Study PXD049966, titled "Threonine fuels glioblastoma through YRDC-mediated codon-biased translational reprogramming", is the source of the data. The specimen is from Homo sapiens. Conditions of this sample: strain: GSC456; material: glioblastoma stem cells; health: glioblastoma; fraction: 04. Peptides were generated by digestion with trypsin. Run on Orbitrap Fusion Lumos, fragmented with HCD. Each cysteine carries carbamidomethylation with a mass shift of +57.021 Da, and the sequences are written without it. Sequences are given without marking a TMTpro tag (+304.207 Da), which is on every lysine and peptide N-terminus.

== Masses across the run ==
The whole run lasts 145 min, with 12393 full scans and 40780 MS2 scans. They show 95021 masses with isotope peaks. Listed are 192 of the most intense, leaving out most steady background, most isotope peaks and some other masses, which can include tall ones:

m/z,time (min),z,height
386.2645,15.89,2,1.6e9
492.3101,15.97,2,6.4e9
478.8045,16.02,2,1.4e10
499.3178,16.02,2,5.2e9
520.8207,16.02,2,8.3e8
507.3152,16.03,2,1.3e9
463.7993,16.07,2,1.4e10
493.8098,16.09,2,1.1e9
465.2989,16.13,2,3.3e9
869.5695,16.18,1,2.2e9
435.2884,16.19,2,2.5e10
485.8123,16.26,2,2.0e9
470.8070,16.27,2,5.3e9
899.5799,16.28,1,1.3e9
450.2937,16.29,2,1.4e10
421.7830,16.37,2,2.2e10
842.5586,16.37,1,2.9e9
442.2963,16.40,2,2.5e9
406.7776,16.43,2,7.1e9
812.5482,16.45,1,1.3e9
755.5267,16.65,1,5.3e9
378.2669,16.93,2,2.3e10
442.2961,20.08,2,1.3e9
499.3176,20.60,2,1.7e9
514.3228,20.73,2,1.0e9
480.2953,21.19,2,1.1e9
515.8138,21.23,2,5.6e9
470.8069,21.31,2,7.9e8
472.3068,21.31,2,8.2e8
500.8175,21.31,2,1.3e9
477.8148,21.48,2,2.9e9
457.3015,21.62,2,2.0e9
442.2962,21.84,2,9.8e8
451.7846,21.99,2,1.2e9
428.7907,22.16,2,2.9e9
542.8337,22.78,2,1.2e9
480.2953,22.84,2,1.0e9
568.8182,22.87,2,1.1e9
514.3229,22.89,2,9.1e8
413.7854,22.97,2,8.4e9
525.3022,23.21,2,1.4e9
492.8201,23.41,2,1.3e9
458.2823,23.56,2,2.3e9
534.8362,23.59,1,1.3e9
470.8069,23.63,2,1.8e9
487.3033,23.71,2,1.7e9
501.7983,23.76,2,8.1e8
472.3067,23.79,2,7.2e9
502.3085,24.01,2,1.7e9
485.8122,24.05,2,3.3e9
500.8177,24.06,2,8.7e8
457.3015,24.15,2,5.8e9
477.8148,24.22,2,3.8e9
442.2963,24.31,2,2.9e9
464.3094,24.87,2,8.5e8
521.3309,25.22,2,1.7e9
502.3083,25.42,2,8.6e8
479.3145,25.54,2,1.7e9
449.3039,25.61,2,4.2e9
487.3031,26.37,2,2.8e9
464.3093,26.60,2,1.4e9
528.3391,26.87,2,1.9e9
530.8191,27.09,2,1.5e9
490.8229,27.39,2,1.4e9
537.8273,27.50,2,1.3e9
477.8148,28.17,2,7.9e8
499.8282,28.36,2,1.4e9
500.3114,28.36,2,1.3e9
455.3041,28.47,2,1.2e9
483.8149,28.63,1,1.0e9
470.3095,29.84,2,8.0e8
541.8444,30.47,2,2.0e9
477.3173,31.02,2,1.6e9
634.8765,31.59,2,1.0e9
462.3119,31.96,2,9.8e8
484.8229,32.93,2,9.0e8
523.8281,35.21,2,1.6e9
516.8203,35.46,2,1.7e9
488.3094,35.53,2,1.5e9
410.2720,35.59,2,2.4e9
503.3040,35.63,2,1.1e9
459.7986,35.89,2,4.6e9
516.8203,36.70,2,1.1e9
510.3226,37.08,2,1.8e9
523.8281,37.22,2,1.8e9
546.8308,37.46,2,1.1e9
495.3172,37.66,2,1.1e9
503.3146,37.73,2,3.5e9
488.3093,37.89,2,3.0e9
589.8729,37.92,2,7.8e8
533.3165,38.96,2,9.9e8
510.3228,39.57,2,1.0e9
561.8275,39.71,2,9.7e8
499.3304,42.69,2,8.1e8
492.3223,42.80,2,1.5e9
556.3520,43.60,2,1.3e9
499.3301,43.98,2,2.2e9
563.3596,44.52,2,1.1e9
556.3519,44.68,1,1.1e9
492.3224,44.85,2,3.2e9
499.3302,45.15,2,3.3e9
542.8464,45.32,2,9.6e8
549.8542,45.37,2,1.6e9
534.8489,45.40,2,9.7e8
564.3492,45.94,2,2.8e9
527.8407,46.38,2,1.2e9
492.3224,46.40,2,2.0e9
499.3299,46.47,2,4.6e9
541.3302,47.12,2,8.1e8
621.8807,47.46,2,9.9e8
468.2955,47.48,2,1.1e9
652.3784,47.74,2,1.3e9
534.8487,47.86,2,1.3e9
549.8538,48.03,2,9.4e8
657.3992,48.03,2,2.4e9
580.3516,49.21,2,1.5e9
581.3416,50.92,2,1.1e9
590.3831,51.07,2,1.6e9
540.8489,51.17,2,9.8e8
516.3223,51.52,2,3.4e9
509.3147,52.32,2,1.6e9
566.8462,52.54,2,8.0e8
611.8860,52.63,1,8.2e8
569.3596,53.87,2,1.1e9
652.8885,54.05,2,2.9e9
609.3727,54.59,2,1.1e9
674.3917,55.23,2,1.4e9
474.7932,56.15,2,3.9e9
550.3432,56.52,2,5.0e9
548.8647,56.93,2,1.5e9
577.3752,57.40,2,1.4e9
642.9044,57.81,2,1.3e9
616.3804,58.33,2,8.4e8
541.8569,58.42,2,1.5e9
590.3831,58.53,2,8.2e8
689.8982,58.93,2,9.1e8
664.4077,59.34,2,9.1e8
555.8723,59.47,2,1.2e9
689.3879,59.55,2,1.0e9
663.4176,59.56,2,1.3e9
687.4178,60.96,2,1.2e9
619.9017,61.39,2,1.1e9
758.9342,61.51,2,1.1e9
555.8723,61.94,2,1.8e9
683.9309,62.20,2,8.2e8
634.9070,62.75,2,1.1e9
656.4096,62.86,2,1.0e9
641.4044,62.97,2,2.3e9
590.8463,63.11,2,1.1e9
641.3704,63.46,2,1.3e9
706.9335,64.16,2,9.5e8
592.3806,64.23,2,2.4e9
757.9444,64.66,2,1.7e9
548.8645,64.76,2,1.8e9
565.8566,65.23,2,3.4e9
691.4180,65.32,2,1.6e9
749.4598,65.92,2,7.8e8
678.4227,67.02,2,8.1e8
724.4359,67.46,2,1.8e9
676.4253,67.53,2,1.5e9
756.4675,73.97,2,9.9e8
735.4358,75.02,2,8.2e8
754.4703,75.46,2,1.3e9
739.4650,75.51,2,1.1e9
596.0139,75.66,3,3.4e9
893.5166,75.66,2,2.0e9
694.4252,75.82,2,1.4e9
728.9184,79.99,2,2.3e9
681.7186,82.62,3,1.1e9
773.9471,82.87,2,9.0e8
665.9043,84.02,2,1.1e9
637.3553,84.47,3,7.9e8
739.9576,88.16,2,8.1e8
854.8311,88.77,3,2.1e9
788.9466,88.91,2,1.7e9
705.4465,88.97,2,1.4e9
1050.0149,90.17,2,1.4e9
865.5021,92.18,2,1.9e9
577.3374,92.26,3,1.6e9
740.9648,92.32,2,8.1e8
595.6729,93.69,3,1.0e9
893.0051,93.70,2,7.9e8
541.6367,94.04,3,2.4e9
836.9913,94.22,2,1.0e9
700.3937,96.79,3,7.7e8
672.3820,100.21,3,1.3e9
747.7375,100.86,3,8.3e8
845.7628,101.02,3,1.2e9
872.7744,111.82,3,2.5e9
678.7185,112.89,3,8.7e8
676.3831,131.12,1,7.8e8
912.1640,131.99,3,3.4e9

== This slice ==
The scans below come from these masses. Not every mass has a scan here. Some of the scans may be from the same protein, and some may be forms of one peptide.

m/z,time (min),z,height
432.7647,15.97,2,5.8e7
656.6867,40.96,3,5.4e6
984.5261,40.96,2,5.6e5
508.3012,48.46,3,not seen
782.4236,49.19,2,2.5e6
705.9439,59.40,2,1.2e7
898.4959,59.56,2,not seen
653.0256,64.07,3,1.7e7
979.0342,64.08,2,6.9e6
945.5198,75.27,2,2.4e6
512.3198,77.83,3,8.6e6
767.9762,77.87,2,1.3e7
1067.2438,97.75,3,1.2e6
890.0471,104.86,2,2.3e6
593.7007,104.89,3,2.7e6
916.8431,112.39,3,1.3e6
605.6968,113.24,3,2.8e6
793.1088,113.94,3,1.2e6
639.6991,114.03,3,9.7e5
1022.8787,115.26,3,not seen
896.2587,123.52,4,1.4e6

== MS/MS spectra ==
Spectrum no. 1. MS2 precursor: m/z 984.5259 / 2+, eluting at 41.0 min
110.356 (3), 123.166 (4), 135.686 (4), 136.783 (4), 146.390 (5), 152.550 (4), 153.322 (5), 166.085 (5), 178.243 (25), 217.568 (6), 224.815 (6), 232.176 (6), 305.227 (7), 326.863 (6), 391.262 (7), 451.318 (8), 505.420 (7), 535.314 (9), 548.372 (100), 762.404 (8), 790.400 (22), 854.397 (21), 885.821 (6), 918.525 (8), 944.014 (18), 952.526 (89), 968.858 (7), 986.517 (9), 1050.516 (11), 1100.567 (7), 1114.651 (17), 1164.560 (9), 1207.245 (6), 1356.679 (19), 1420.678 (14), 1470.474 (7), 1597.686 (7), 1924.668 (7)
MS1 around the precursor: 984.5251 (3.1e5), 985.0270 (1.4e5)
Fragment ions:
451.32: y1
548.37: y2
918.53: y5
1114.65: y7
854.40: b6
1050.52: b8
1164.56: b9
1420.68: b11
790.40: b6-CH4SO
986.52: b8-CH4SO
1100.57: b9-CH4SO
1356.68: b11-CH4SO
391.26: a1
535.31: a3
952.53: precursor-CH4SO^2+
Match: NGSM(ox)GSPVNQQPK 90%

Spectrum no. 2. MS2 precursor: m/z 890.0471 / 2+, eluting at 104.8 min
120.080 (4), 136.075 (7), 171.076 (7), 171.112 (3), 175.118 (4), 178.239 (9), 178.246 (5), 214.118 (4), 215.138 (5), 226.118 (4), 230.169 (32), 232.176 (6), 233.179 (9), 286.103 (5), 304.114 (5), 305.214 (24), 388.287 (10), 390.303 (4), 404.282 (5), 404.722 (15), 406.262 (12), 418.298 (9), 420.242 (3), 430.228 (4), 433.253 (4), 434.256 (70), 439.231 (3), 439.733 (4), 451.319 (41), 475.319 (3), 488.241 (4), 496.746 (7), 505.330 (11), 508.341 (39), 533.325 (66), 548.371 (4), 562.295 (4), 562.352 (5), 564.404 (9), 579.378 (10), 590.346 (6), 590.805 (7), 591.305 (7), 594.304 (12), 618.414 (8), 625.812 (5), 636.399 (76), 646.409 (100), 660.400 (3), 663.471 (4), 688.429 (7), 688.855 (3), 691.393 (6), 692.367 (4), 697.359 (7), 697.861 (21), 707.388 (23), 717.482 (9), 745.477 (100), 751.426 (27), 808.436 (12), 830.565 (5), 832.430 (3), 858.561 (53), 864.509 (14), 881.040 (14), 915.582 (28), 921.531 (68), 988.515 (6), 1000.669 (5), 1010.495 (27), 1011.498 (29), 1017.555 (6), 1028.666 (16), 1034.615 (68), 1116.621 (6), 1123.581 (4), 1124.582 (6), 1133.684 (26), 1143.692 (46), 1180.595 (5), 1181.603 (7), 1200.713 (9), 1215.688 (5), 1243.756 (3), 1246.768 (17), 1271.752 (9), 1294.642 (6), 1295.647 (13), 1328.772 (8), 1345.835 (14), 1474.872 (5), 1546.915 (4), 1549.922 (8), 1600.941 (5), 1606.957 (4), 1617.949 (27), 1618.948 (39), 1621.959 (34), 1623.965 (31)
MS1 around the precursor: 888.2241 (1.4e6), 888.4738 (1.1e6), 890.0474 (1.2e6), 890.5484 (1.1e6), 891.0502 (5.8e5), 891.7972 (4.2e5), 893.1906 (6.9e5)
Fragment ions:
451.32: y1
508.34: y2
579.38: y3
636.40: y4
751.43: y5
864.51: y6
921.53: y7
1034.62: y8
1133.68: y9
1246.77: y10
1345.84: y11
434.26: b1
533.33: b2
646.41: b3
745.48: b4
858.56: b5
915.58: b6
1028.67: b7
1143.69: b8
1200.71: b9
1271.75: b10
1328.77: b11
562.35: y3-NH3
406.26: a1
505.33: a2
618.41: a3
717.48: a4
830.57: a5
1000.67: a7
1243.76: a10
881.04: precursor-H2O^2+
171.11: internal LG
305.21: cleaved tag
Match: EVLVLGLDGAGK 99%

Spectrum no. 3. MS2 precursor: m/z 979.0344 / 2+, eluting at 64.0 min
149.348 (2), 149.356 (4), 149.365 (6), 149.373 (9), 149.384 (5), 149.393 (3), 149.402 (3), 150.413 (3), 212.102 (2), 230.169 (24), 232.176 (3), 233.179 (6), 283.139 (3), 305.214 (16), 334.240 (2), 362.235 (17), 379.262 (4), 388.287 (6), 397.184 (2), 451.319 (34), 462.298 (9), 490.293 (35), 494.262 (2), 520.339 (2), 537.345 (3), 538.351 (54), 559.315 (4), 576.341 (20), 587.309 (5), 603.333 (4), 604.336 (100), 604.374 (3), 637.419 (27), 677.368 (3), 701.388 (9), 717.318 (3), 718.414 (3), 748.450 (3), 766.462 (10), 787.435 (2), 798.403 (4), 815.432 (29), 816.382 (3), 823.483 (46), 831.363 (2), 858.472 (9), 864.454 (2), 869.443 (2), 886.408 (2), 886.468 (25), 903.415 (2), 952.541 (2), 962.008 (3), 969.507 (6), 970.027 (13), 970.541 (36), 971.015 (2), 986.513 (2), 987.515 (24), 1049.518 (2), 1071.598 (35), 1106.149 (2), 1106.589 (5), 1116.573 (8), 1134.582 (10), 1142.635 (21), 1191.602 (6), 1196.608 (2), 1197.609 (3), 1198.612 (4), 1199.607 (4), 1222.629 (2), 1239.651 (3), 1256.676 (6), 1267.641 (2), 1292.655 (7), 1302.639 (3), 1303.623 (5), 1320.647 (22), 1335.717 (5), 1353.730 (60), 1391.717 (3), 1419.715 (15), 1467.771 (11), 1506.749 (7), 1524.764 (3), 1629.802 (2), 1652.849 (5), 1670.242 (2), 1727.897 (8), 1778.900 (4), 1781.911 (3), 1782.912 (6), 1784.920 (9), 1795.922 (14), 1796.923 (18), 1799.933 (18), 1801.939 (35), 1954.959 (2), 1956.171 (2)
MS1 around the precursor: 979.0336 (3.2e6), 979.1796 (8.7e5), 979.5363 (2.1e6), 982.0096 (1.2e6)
Fragment ions:
451.32: y1
538.35: y2
637.42: y3
766.46: y4
823.48: y5
970.54: y6
1071.60: y7
1142.64: y8
1256.68: y9
1353.73: y10
677.37: y10^2+
1467.77: y11
362.24: b1
490.29: b2
604.34: b3
701.39: b4
815.43: b5
886.47: b6
987.52: b7
1134.58: b8
1191.60: b9
1320.65: b10
1419.72: b11
1506.75: b12
520.34: y2-H2O
748.45: y4-H2O
952.54: y6-H2O
1239.65: y9-NH3
1335.72: y10-H2O
587.31: b3-NH3
798.40: b5-NH3
869.44: b6-NH3
969.51: b7-H2O
1116.57: b8-H2O
1302.64: b10-H2O
1303.62: b10-NH3
334.24: a1
462.30: a2
576.34: a3
787.44: a5
858.47: a6
1106.59: a8
1292.66: a10
1391.72: a11
970.03: precursor-H2O^2+
212.10: internal NP
283.14: internal PNA
397.18: internal NPNA
305.21: cleaved tag
Match: GQNPNATFGEVSK 99%

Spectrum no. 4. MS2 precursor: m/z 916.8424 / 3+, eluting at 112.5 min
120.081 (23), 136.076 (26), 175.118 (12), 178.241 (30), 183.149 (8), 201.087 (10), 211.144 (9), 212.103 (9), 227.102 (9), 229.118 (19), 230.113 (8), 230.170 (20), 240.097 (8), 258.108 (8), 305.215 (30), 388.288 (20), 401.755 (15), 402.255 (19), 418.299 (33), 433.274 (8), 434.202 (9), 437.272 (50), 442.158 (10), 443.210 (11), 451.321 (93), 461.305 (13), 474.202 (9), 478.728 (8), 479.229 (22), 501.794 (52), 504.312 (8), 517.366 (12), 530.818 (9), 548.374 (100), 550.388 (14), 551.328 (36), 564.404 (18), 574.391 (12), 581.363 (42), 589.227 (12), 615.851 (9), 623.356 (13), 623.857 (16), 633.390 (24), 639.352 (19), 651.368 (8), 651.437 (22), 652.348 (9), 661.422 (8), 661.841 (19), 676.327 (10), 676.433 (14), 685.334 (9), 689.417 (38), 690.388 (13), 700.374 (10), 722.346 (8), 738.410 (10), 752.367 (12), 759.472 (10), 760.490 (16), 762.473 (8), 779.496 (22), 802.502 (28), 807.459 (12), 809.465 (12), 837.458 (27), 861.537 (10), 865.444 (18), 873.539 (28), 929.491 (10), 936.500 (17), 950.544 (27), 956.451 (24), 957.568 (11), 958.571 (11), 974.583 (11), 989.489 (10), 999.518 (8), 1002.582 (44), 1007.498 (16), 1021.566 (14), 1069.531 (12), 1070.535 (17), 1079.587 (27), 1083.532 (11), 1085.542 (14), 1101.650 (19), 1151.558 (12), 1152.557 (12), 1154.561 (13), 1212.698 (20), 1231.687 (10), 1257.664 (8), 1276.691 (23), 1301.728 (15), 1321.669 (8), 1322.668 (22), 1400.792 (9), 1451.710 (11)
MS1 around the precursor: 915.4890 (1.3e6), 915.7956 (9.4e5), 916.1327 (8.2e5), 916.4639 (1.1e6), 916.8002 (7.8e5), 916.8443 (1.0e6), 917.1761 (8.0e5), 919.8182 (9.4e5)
Fragment ions:
451.32: y1
548.37: y2
676.43: y4
1021.57: y7
1276.69: y10
461.31: b2
574.39: b3
689.42: b4
802.50: b5
873.54: b6
1002.58: b7
1101.65: b8
1301.73: b10
1400.79: b11
759.47: y5-CH4SO
957.57: y7-CH4SO
1212.70: y10-CH4SO
929.49: y16-NH3^2+
661.42: a4
974.58: a7
474.20: internal PTM(ox)GA
305.22: cleaved tag
958.57: y7-CH4SO iso1
Match: GVIDLAEVEAVAPGTPTM(ox)GAPK at M+1 98%

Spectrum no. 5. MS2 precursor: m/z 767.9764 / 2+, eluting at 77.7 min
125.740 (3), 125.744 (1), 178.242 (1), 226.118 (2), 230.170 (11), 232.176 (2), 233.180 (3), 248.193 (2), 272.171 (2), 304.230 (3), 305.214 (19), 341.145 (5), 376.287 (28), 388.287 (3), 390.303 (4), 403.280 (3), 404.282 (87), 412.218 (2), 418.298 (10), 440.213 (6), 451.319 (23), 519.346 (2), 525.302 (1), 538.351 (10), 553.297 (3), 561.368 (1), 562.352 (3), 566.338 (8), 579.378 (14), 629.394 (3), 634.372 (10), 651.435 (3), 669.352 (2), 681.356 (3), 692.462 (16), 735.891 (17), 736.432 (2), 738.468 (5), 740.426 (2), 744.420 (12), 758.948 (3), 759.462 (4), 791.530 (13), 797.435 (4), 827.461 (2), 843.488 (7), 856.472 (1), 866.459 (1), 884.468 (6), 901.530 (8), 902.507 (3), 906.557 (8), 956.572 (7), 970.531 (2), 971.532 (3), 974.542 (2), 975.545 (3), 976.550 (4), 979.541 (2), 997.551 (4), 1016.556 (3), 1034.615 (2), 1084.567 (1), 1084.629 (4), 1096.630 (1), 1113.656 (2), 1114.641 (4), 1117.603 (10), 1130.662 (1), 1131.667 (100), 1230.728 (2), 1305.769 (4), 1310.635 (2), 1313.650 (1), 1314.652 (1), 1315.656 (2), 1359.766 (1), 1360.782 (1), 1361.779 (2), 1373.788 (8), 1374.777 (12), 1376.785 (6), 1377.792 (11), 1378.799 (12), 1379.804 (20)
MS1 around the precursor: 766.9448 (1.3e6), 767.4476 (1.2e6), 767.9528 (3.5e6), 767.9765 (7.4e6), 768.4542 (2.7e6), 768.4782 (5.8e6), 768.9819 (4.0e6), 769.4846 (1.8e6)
Fragment ions:
451.32: y1
579.38: y2
692.46: y3
791.53: y4
906.56: y5
1034.62: y6
1131.67: y7
566.34: y7^2+
404.28: b1
629.39: b3
744.42: b4
843.49: b5
956.57: b6
1084.63: b7
561.37: y2-H2O
562.35: y2-NH3
1113.66: y7-H2O
1114.64: y7-NH3
376.29: a1
759.46: precursor-NH3^2+
226.12: internal PQ
341.15: internal PQD
440.21: internal PQDV
553.30: internal PQDVL
681.36: internal PQDVLQ
305.21: cleaved tag
Match: VPQDVLQK 99%

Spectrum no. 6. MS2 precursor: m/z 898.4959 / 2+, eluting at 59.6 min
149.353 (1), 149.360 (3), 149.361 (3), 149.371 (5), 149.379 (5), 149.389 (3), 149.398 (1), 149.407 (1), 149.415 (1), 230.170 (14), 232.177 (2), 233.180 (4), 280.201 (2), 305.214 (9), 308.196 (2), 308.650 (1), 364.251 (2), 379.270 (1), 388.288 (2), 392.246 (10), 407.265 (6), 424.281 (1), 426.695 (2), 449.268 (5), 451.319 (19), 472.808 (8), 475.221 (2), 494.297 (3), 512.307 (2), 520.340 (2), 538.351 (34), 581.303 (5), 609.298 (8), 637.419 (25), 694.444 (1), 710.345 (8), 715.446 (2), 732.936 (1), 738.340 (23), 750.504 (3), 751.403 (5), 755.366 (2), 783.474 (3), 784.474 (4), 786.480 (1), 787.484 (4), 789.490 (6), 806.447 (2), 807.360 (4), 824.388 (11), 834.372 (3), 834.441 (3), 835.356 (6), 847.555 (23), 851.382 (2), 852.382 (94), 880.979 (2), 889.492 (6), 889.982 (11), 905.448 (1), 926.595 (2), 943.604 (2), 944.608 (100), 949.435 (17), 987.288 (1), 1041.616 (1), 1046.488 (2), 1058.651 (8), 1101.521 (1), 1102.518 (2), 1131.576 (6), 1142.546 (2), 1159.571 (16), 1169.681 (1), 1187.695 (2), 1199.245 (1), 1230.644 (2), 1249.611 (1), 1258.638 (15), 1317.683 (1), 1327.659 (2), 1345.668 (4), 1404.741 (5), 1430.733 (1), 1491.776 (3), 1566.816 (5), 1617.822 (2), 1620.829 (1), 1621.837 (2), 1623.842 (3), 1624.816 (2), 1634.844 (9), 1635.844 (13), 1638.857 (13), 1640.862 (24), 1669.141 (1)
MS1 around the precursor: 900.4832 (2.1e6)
Fragment ions:
451.32: y1
538.35: y2
637.42: y3
750.50: y4
847.56: y5
424.28: y5^2+
944.61: y6
472.81: y6^2+
1058.65: y7
1187.70: y8
1404.74: y10
392.25: b1
449.27: b2
609.30: b3
738.34: b4
852.38: b5
949.44: b6
1046.49: b7
1159.57: b8
1258.64: b9
1345.67: b10
520.34: y2-H2O
926.60: y6-H2O
1041.62: y7-NH3
1169.68: y8-H2O
834.37: b5-H2O
835.36: b5-NH3
1142.55: b8-NH3
1327.66: b10-H2O
364.25: a1
581.30: a3
710.35: a4
824.39: a5
1131.58: a8
1230.64: a9
1317.68: a10
889.49: precursor-H2O^2+
889.98: precursor-NH3^2+
308.20: internal PPI
407.27: internal PPIV
494.30: internal PPIVS
305.21: cleaved tag
Match: SGCENPPIVSK 99%

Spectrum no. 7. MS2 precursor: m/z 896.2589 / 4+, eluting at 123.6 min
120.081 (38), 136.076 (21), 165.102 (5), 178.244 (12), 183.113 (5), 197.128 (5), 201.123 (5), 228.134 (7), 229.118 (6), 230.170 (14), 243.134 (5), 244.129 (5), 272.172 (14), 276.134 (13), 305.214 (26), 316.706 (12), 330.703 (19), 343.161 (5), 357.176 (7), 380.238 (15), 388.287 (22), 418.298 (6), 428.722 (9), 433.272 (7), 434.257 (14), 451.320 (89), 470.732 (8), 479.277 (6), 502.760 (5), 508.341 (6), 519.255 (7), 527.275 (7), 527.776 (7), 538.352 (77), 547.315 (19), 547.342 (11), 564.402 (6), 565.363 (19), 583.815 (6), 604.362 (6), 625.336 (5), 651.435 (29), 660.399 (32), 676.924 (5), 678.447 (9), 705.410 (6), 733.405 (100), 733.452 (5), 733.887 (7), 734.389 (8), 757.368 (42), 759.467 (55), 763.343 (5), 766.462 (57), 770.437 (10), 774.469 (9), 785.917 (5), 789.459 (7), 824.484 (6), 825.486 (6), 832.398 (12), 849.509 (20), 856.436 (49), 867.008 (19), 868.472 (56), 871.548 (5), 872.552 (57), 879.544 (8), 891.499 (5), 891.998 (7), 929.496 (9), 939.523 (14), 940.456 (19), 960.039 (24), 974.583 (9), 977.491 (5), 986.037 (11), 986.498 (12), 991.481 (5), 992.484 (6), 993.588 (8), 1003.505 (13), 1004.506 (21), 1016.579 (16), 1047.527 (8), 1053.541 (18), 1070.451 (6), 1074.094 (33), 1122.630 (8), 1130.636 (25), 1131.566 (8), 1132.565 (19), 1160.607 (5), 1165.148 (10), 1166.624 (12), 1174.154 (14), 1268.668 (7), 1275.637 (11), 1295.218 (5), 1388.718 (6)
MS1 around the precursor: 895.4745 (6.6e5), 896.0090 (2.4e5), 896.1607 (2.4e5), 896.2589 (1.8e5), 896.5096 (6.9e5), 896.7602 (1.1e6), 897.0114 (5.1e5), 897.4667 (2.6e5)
Fragment ions:
451.32: y1
538.35: y2
651.44: y3
766.46: y4
879.54: y5
993.59: y6
1122.63: y7
433.27: b1
547.32: b2
660.40: b3
759.47: b4
872.55: b5
867.01: b10^2+
960.04: b12^2+
1016.58: b13^2+
1074.09: b14^2+
1130.64: b15^2+
1174.15: b16^2+
1295.22: b18^2+
1165.15: b16-H2O^2+
892.00: precursor-NH3^4+
343.16: internal NLD
357.18: internal LEN
305.21: cleaved tag
Match: QNIVLPSDEKGELDLSLENLDLSK 99%

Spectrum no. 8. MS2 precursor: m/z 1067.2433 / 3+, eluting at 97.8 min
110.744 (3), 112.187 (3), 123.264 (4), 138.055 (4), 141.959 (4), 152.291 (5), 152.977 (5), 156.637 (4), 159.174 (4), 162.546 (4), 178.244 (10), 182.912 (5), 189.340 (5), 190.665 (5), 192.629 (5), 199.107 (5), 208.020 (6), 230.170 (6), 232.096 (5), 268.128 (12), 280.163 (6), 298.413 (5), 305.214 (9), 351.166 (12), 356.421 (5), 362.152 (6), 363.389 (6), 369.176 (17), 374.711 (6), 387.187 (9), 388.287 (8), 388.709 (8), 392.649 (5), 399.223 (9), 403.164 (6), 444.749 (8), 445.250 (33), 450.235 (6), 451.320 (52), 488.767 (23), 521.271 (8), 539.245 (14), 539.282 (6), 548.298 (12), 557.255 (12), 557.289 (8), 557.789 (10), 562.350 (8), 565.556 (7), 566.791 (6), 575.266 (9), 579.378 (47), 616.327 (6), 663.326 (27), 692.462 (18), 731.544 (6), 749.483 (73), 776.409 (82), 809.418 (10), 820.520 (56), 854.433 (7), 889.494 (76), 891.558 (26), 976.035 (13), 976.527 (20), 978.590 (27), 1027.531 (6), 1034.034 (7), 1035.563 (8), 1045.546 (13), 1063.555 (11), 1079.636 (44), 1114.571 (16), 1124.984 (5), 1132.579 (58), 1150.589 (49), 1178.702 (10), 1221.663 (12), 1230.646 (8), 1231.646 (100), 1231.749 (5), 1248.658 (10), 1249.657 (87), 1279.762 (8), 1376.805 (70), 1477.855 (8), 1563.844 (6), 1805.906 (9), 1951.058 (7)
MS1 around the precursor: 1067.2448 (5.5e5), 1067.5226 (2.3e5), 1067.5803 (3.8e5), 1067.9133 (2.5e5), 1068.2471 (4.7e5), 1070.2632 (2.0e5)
Fragment ions:
451.32: y1
579.38: y2
692.46: y3
749.48: y4
820.52: y5
891.56: y6
978.59: y7
1079.64: y8
1178.70: y9
1279.76: y10
1376.81: y11
1477.86: y12
1951.06: y17
976.04: y17^2+
548.30: b2
663.33: b3
776.41: b4
889.49: b5
976.53: b6
1063.56: b7
1150.59: b8
1249.66: b9
562.35: y2-NH3
1045.55: b7-H2O
1132.58: b8-H2O
1231.65: b9-H2O
1805.91: b15-H2O
1035.56: a7
1221.66: a9
199.11: internal TP
387.19: internal PSTT
399.22: internal TPTV
557.29: internal PTVTSA
575.27: internal PSTTST
305.21: cleaved tag
Match: QDDLISSSVPSTTSTPTVTSAAGLQK 99%

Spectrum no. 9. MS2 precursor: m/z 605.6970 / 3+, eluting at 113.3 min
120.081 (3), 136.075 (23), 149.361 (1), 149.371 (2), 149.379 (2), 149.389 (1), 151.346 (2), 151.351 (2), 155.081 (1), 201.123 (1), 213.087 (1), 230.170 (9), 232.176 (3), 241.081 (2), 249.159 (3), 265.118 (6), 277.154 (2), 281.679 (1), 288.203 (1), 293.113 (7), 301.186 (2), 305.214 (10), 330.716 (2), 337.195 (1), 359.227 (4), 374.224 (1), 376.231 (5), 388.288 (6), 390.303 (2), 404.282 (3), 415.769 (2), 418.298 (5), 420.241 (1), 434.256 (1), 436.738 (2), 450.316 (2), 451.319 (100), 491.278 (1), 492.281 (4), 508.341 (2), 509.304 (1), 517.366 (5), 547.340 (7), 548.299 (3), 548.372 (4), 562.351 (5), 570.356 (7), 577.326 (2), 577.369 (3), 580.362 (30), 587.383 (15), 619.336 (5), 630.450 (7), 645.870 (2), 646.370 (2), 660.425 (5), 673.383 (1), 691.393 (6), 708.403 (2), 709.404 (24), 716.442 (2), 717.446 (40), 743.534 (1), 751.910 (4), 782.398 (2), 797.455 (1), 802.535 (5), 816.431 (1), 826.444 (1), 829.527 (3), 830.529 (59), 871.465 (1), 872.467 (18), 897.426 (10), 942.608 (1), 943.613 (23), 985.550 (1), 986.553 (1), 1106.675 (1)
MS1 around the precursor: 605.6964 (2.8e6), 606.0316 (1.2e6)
Fragment ions:
451.32: y1
580.36: y2
709.40: y3
872.47: y4
436.74: y4^2+
985.55: y5
418.30: b1
547.34: b2
660.43: b3
717.45: b4
830.53: b5
943.61: b6
1106.68: b7
562.35: y2-H2O
281.68: y2-H2O^2+
691.39: y3-H2O
390.30: a1
802.54: a5
249.16: internal LY-CO
265.12: internal YE-CO
277.15: internal LY
293.11: internal YE
136.08: immonium Y
305.21: cleaved tag
986.55: y5 iso1
Match: IELGLLYEEK 99%

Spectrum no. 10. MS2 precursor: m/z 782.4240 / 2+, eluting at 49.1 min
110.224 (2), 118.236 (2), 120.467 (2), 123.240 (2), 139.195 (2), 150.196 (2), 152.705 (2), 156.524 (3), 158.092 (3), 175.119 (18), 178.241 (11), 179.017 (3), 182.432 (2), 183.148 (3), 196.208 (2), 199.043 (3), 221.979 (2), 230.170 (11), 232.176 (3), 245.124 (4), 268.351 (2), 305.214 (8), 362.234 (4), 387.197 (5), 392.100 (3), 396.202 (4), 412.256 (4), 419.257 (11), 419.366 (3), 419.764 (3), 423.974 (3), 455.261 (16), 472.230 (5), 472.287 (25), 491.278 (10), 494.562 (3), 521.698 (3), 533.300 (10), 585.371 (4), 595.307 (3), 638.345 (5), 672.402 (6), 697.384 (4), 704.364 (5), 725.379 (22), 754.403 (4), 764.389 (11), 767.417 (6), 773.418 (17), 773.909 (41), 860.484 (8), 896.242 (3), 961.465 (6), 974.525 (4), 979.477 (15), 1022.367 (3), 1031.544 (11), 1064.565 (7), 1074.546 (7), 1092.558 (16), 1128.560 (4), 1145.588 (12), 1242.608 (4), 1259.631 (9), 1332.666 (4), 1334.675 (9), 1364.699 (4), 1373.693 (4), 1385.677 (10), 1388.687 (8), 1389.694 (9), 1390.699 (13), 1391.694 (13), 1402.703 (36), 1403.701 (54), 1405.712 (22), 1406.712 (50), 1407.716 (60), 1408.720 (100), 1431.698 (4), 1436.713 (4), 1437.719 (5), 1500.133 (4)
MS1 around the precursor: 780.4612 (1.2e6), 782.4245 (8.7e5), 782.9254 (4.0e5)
Fragment ions:
175.12: y1
472.29: y4
585.37: y5
672.40: y6
860.48: y8
974.53: y9
1031.54: y10
1145.59: y11
419.26: b1
533.30: b2
704.36: b4
979.48: b7
1092.56: b8
158.09: y1-NH3
245.12: y2-NH3
455.26: y4-NH3
1128.56: y11-NH3
961.47: b7-H2O
1074.55: b8-H2O
1064.57: a8
773.42: precursor-H2O^2+
773.91: precursor-NH3^2+
305.21: cleaved tag
Match: NNGNSTSLPLSR 99%

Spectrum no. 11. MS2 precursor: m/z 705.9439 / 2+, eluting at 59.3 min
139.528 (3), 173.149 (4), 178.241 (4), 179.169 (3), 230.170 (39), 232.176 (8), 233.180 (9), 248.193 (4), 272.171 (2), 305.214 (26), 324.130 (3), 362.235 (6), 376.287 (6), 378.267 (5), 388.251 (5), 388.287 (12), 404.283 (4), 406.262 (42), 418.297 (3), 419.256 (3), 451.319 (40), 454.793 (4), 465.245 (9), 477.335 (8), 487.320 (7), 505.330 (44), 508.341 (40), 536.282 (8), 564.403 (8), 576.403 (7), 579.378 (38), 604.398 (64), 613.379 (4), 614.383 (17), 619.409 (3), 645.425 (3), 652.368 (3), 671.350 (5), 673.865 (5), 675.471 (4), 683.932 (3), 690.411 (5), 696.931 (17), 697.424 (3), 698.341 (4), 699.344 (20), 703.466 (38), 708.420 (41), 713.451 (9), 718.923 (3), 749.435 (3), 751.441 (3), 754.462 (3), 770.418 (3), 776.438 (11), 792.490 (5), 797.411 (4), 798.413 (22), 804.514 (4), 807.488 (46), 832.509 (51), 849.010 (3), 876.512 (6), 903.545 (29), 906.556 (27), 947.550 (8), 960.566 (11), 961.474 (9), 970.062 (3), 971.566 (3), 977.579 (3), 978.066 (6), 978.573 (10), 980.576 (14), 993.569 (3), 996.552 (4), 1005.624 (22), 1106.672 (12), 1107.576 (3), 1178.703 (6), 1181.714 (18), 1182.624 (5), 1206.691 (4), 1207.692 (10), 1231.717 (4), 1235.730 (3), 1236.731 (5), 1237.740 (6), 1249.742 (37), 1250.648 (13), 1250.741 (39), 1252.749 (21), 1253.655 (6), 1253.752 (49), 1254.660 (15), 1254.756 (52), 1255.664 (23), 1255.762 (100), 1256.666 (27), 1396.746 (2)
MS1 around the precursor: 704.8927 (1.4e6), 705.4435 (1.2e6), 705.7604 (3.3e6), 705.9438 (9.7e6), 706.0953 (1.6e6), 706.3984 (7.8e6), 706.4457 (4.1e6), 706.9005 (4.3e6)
Fragment ions:
451.32: y1
508.34: y2
579.38: y3
708.42: y4
807.49: y5
906.56: y6
1005.62: y7
406.26: b1
505.33: b2
604.40: b3
703.47: b4
832.51: b5
903.55: b6
960.57: b7
690.41: y4-H2O
487.32: b2-H2O
378.27: a1
477.34: a2
576.40: a3
675.47: a4
804.51: a5
696.93: precursor-H2O^2+
697.42: precursor-NH3^2+
305.21: cleaved tag
Match: TVVVEAGK 99%

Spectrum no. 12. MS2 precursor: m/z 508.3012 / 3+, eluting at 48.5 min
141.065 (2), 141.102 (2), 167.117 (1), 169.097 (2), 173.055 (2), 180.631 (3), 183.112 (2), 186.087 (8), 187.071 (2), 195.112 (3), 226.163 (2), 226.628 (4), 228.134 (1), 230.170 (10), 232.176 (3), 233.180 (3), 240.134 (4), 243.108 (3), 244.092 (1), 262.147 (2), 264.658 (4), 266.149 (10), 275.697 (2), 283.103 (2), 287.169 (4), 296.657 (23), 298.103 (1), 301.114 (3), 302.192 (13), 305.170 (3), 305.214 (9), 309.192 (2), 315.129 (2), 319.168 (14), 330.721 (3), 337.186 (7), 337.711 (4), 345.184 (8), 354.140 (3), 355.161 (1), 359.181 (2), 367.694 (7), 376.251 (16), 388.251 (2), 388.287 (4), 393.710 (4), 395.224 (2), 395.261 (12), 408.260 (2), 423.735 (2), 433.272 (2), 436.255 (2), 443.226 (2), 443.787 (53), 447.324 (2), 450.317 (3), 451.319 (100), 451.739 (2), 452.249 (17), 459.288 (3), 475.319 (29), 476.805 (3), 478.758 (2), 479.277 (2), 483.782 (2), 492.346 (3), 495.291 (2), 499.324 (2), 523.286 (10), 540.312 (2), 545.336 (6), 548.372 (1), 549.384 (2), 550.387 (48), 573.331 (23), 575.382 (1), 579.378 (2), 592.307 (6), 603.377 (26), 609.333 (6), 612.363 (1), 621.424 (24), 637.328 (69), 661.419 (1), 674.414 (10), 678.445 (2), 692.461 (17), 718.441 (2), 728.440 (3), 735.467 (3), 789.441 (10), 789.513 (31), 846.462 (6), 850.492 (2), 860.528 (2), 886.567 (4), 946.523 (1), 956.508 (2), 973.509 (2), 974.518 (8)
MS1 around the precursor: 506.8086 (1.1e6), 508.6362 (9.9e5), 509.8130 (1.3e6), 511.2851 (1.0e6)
Fragment ions:
451.32: y1
226.16: y1^2+
550.39: y2
275.70: y2^2+
621.42: y3
789.51: y5
395.26: y5^2+
886.57: y6
443.79: y6^2+
452.25: b1
637.33: b3
973.51: b7
573.33: b3-CH4SO
609.33: a3
141.10: internal PA-CO
169.10: internal PA
186.09: internal QG
240.13: internal APA
266.15: internal PAP
337.19: internal PAPA
436.26: internal PAPAV
305.21: cleaved tag
Match: M(ox)QGPAPAVK 65%; alternatively M(ox)QGAPPAVK 10%
These differ by one swap of neighbours.

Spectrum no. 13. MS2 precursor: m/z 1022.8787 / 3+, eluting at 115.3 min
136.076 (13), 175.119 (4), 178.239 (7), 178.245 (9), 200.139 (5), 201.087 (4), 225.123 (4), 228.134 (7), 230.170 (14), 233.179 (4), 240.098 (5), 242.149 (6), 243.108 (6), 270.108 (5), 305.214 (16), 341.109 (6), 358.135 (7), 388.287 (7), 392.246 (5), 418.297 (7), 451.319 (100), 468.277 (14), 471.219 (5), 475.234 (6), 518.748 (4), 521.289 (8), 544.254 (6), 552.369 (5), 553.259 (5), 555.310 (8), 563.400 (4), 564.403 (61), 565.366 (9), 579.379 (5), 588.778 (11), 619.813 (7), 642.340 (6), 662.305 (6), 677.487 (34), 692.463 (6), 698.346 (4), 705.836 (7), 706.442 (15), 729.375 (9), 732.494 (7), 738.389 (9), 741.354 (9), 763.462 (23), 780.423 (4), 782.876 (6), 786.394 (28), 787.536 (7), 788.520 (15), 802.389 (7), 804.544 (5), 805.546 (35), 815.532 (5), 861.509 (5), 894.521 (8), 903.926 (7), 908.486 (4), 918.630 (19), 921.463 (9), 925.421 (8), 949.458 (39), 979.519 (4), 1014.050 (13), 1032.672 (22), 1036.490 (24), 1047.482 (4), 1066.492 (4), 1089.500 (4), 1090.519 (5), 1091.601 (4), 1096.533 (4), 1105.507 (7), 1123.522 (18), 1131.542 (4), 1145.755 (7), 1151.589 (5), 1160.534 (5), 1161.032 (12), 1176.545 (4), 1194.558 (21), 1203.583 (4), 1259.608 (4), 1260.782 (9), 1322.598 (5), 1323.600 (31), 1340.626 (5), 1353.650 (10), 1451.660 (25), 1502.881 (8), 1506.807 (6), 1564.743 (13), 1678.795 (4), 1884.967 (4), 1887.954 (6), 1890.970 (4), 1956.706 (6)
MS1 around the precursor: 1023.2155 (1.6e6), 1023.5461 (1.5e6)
Fragment ions:
451.32: y1
564.40: y2
677.49: y3
805.55: y4
918.63: y5
1032.67: y6
1145.76: y7
1260.78: y8
1502.88: y10
468.28: b1
555.31: b2
642.34: b3
729.38: b4
786.39: b5
949.46: b6
1036.49: b7
1123.52: b8
1194.56: b9
1323.60: b10
1451.66: b11
1564.74: b12
1678.80: b13
787.54: y4-H2O
788.52: y4-NH3
1105.51: b8-H2O
1176.55: b9-H2O
921.46: a6
200.14: internal IN-CO
201.09: internal AE
228.13: internal IN
242.15: internal QI
243.11: internal NQ
358.14: internal NQD
471.22: internal INQD
136.08: immonium Y
305.21: cleaved tag
Match: YSSSGYSSAEQINQDLNIQLLK 99%

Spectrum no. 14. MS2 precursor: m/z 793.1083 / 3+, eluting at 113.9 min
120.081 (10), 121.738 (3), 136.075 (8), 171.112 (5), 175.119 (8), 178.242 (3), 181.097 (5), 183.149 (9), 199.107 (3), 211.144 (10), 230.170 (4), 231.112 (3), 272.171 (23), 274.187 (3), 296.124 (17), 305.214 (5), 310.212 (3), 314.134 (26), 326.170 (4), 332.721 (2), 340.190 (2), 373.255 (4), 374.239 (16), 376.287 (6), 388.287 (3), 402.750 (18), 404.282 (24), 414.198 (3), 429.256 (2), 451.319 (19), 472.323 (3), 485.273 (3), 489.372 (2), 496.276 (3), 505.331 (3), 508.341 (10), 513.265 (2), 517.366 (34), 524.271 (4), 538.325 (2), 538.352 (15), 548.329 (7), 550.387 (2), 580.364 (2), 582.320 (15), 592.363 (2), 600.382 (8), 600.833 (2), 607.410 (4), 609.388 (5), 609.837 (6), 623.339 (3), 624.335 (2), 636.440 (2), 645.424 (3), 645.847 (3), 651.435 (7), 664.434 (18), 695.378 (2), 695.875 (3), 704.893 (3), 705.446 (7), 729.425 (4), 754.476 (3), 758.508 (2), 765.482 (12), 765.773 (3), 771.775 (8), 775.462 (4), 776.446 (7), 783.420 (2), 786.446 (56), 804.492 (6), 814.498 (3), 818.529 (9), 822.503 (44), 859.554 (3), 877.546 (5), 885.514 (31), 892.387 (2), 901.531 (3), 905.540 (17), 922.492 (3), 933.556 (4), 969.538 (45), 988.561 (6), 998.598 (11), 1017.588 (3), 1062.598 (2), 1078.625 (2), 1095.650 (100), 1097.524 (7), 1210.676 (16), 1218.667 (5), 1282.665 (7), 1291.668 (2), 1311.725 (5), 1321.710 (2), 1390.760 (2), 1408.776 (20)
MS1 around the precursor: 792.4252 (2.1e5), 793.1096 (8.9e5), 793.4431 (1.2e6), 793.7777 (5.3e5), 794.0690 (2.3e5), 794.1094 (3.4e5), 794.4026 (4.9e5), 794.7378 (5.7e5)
Fragment ions:
175.12: y1
274.19: y2
373.26: y3
472.32: y4
600.38: y5
729.43: y6
786.45: y7
885.51: y8
998.60: y9
1095.65: y10
548.33: y10^2+
1210.68: y11
1311.73: y12
1408.78: y13
704.89: y13^2+
404.28: b1
517.37: b2
664.43: b3
765.48: b4
822.50: b5
969.54: b6
1282.67: b9
1078.63: y10-NH3
1390.76: y13-H2O
804.49: b5-H2O
905.54: b6-CH4SO
1218.67: b9-CH4SO
376.29: a1
489.37: a2
636.44: a3
771.78: precursor-CH4SO^3+
171.11: internal PT-CO
181.10: internal PT-H2O
183.15: internal PL-CO
199.11: internal PT
211.14: internal PL
296.12: internal PTD-H2O
310.21: internal PLV
314.13: internal PTD
326.17: internal DPL
414.20: internal VGEQ
496.28: internal PLVGE
524.27: internal PTDPL
623.34: internal PTDPLV
624.34: internal PLVGEQ
120.08: immonium F
305.21: cleaved tag
Match: VIFTGM(ox)PTDPLVGEQVVVR 99%

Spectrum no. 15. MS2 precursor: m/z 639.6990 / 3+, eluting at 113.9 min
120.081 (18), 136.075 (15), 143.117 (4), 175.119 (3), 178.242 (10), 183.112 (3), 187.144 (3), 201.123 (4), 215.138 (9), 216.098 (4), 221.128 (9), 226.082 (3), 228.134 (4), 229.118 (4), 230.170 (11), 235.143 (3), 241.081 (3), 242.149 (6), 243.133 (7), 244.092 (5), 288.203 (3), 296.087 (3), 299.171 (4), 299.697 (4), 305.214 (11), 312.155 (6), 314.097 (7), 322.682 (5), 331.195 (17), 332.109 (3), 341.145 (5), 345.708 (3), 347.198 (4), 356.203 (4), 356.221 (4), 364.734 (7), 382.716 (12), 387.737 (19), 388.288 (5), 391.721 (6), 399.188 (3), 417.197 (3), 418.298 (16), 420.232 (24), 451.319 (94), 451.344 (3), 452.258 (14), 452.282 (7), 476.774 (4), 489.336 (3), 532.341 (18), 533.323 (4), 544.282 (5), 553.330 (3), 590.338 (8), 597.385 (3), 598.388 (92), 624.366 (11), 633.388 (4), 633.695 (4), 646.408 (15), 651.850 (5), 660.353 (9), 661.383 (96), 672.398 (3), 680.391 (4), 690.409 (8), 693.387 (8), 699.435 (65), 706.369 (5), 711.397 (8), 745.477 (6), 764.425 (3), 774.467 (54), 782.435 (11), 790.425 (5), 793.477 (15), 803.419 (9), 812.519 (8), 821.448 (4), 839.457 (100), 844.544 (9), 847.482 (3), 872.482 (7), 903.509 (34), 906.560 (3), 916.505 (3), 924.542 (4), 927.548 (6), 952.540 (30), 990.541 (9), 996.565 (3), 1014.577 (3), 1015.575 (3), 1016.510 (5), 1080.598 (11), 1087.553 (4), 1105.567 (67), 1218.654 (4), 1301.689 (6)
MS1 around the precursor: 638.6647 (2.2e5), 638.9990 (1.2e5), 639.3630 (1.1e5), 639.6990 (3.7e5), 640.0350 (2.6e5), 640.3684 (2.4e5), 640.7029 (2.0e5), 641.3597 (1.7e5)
Fragment ions:
451.32: y1
598.39: y2
299.70: y2^2+
699.44: y3
812.52: y4
927.55: y5
1014.58: y6
418.30: b1
532.34: b2
661.38: b3
774.47: b4
903.51: b5
990.54: b6
1105.57: b7
1218.65: b8
996.57: y6-H2O
1087.55: b7-H2O
1301.69: b9-H2O
633.39: a3
633.70: precursor-H2O^3+
187.14: internal LT-CO
201.12: internal DL-CO
215.14: internal LT
216.10: internal NE-CO
226.08: internal NE-H2O
229.12: internal DL
243.13: internal EL
244.09: internal NE
314.10: internal ESD-H2O
332.11: internal ESD
417.20: internal SDLT
120.08: immonium F
305.21: cleaved tag
1015.58: y6 iso1
Match: LNELESDLTFK 99%

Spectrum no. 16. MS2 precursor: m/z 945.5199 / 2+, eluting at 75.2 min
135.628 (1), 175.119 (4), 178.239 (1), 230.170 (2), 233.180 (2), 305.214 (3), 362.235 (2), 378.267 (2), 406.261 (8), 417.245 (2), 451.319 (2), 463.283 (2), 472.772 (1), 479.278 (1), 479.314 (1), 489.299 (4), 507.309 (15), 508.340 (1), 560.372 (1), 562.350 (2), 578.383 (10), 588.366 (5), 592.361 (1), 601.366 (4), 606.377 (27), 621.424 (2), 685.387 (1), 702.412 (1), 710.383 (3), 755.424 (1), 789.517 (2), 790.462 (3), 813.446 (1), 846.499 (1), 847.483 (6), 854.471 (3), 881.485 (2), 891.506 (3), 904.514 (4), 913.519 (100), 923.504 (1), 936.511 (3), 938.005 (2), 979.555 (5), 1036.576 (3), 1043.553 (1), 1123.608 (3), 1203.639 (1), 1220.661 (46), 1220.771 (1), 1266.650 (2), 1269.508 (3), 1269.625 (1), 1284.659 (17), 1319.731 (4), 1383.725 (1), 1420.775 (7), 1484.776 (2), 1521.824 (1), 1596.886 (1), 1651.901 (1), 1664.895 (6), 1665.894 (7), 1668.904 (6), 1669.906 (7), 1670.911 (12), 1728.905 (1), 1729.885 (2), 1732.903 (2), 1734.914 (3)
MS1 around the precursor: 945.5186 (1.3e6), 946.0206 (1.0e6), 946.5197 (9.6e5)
Fragment ions:
175.12: y1
417.25: y3
601.37: y5
702.41: y6
1043.55: y9
1284.66: y12
1383.73: y13
1484.78: y14
406.26: b1
507.31: b2
606.38: b3
790.46: b5
847.48: b6
685.39: y6-NH3
979.56: y9-CH4SO
1036.58: y10-CH4SO
1123.61: y11-CH4SO
1220.66: y12-CH4SO
1266.65: y12-H2O
1319.73: y13-CH4SO
1420.78: y14-CH4SO
489.30: b2-H2O
588.37: b3-H2O
378.27: a1
479.31: a2
578.38: a3
913.52: precursor-CH4SO^2+
936.51: precursor-H2O^2+
305.21: cleaved tag
Match: TTVPSGPPM(ox)TAILER 99%

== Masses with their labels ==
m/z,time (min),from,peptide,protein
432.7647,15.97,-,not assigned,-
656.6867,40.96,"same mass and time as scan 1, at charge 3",NGSM(ox)GSPVNQQPK,FAM219A
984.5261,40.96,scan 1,NGSM(ox)GSPVNQQPK,FAM219A
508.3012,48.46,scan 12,M(ox)QGPAPAVK (uncertain),-
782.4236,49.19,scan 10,NNGNSTSLPLSR,OTUD4
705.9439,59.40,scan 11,TVVVEAGK,TOX4
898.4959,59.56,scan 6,SGCENPPIVSK,TOX4
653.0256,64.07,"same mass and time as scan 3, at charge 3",GQNPNATFGEVSK,TOX4 (or a close relative)
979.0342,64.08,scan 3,GQNPNATFGEVSK,TOX4 (or a close relative)
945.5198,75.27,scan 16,TTVPSGPPM(ox)TAILER,SBF1
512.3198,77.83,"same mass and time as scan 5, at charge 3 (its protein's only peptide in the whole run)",VPQDVLQK,SEPHS1 (rests on one peptide)
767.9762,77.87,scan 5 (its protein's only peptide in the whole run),VPQDVLQK,SEPHS1 (rests on one peptide)
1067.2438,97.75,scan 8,QDDLISSSVPSTTSTPTVTSAAGLQK,PPP1R12A
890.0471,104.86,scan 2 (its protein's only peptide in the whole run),EVLVLGLDGAGK,ARL10 (rests on one peptide)
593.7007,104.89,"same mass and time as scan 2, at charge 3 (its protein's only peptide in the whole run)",EVLVLGLDGAGK,ARL10 (rests on one peptide)
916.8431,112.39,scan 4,GVIDLAEVEAVAPGTPTM(ox)GAPK at M+1,SBF1
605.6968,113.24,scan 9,IELGLLYEEK,SBF1
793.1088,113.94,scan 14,VIFTGM(ox)PTDPLVGEQVVVR,SBF1
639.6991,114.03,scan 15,LNELESDLTFK,PDXDC1
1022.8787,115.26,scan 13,YSSSGYSSAEQINQDLNIQLLK,FAM219A
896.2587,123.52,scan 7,QNIVLPSDEKGELDLSLENLDLSK,OTUD4

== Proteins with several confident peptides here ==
- Scans 1 and 13: 2 peptides of Protein FAM219A (FAM219A, Q8IW50). These scans cover residues 67-79 and 124-145 of its 185 residues.
- Scans 3, 6 and 11: 3 peptides of TOX high mobility group box family member 4 (TOX4, O94842). These scans cover residues 200-207, 243-255 and 575-585 of its 621 residues. 1 of the peptides could also come from a close relative.
- Scans 4, 9, 14 and 16: 4 peptides of Myotubularin-related protein 5 (SBF1, O95248). These scans cover residues 538-552, 937-955, 1533-1542 and 1806-1827 of its 1868 residues.
- Scans 7 and 10: 2 peptides of OTU domain-containing protein 4 (OTUD4, Q01804). These scans cover residues 234-245 and 878-901 of its 1114 residues.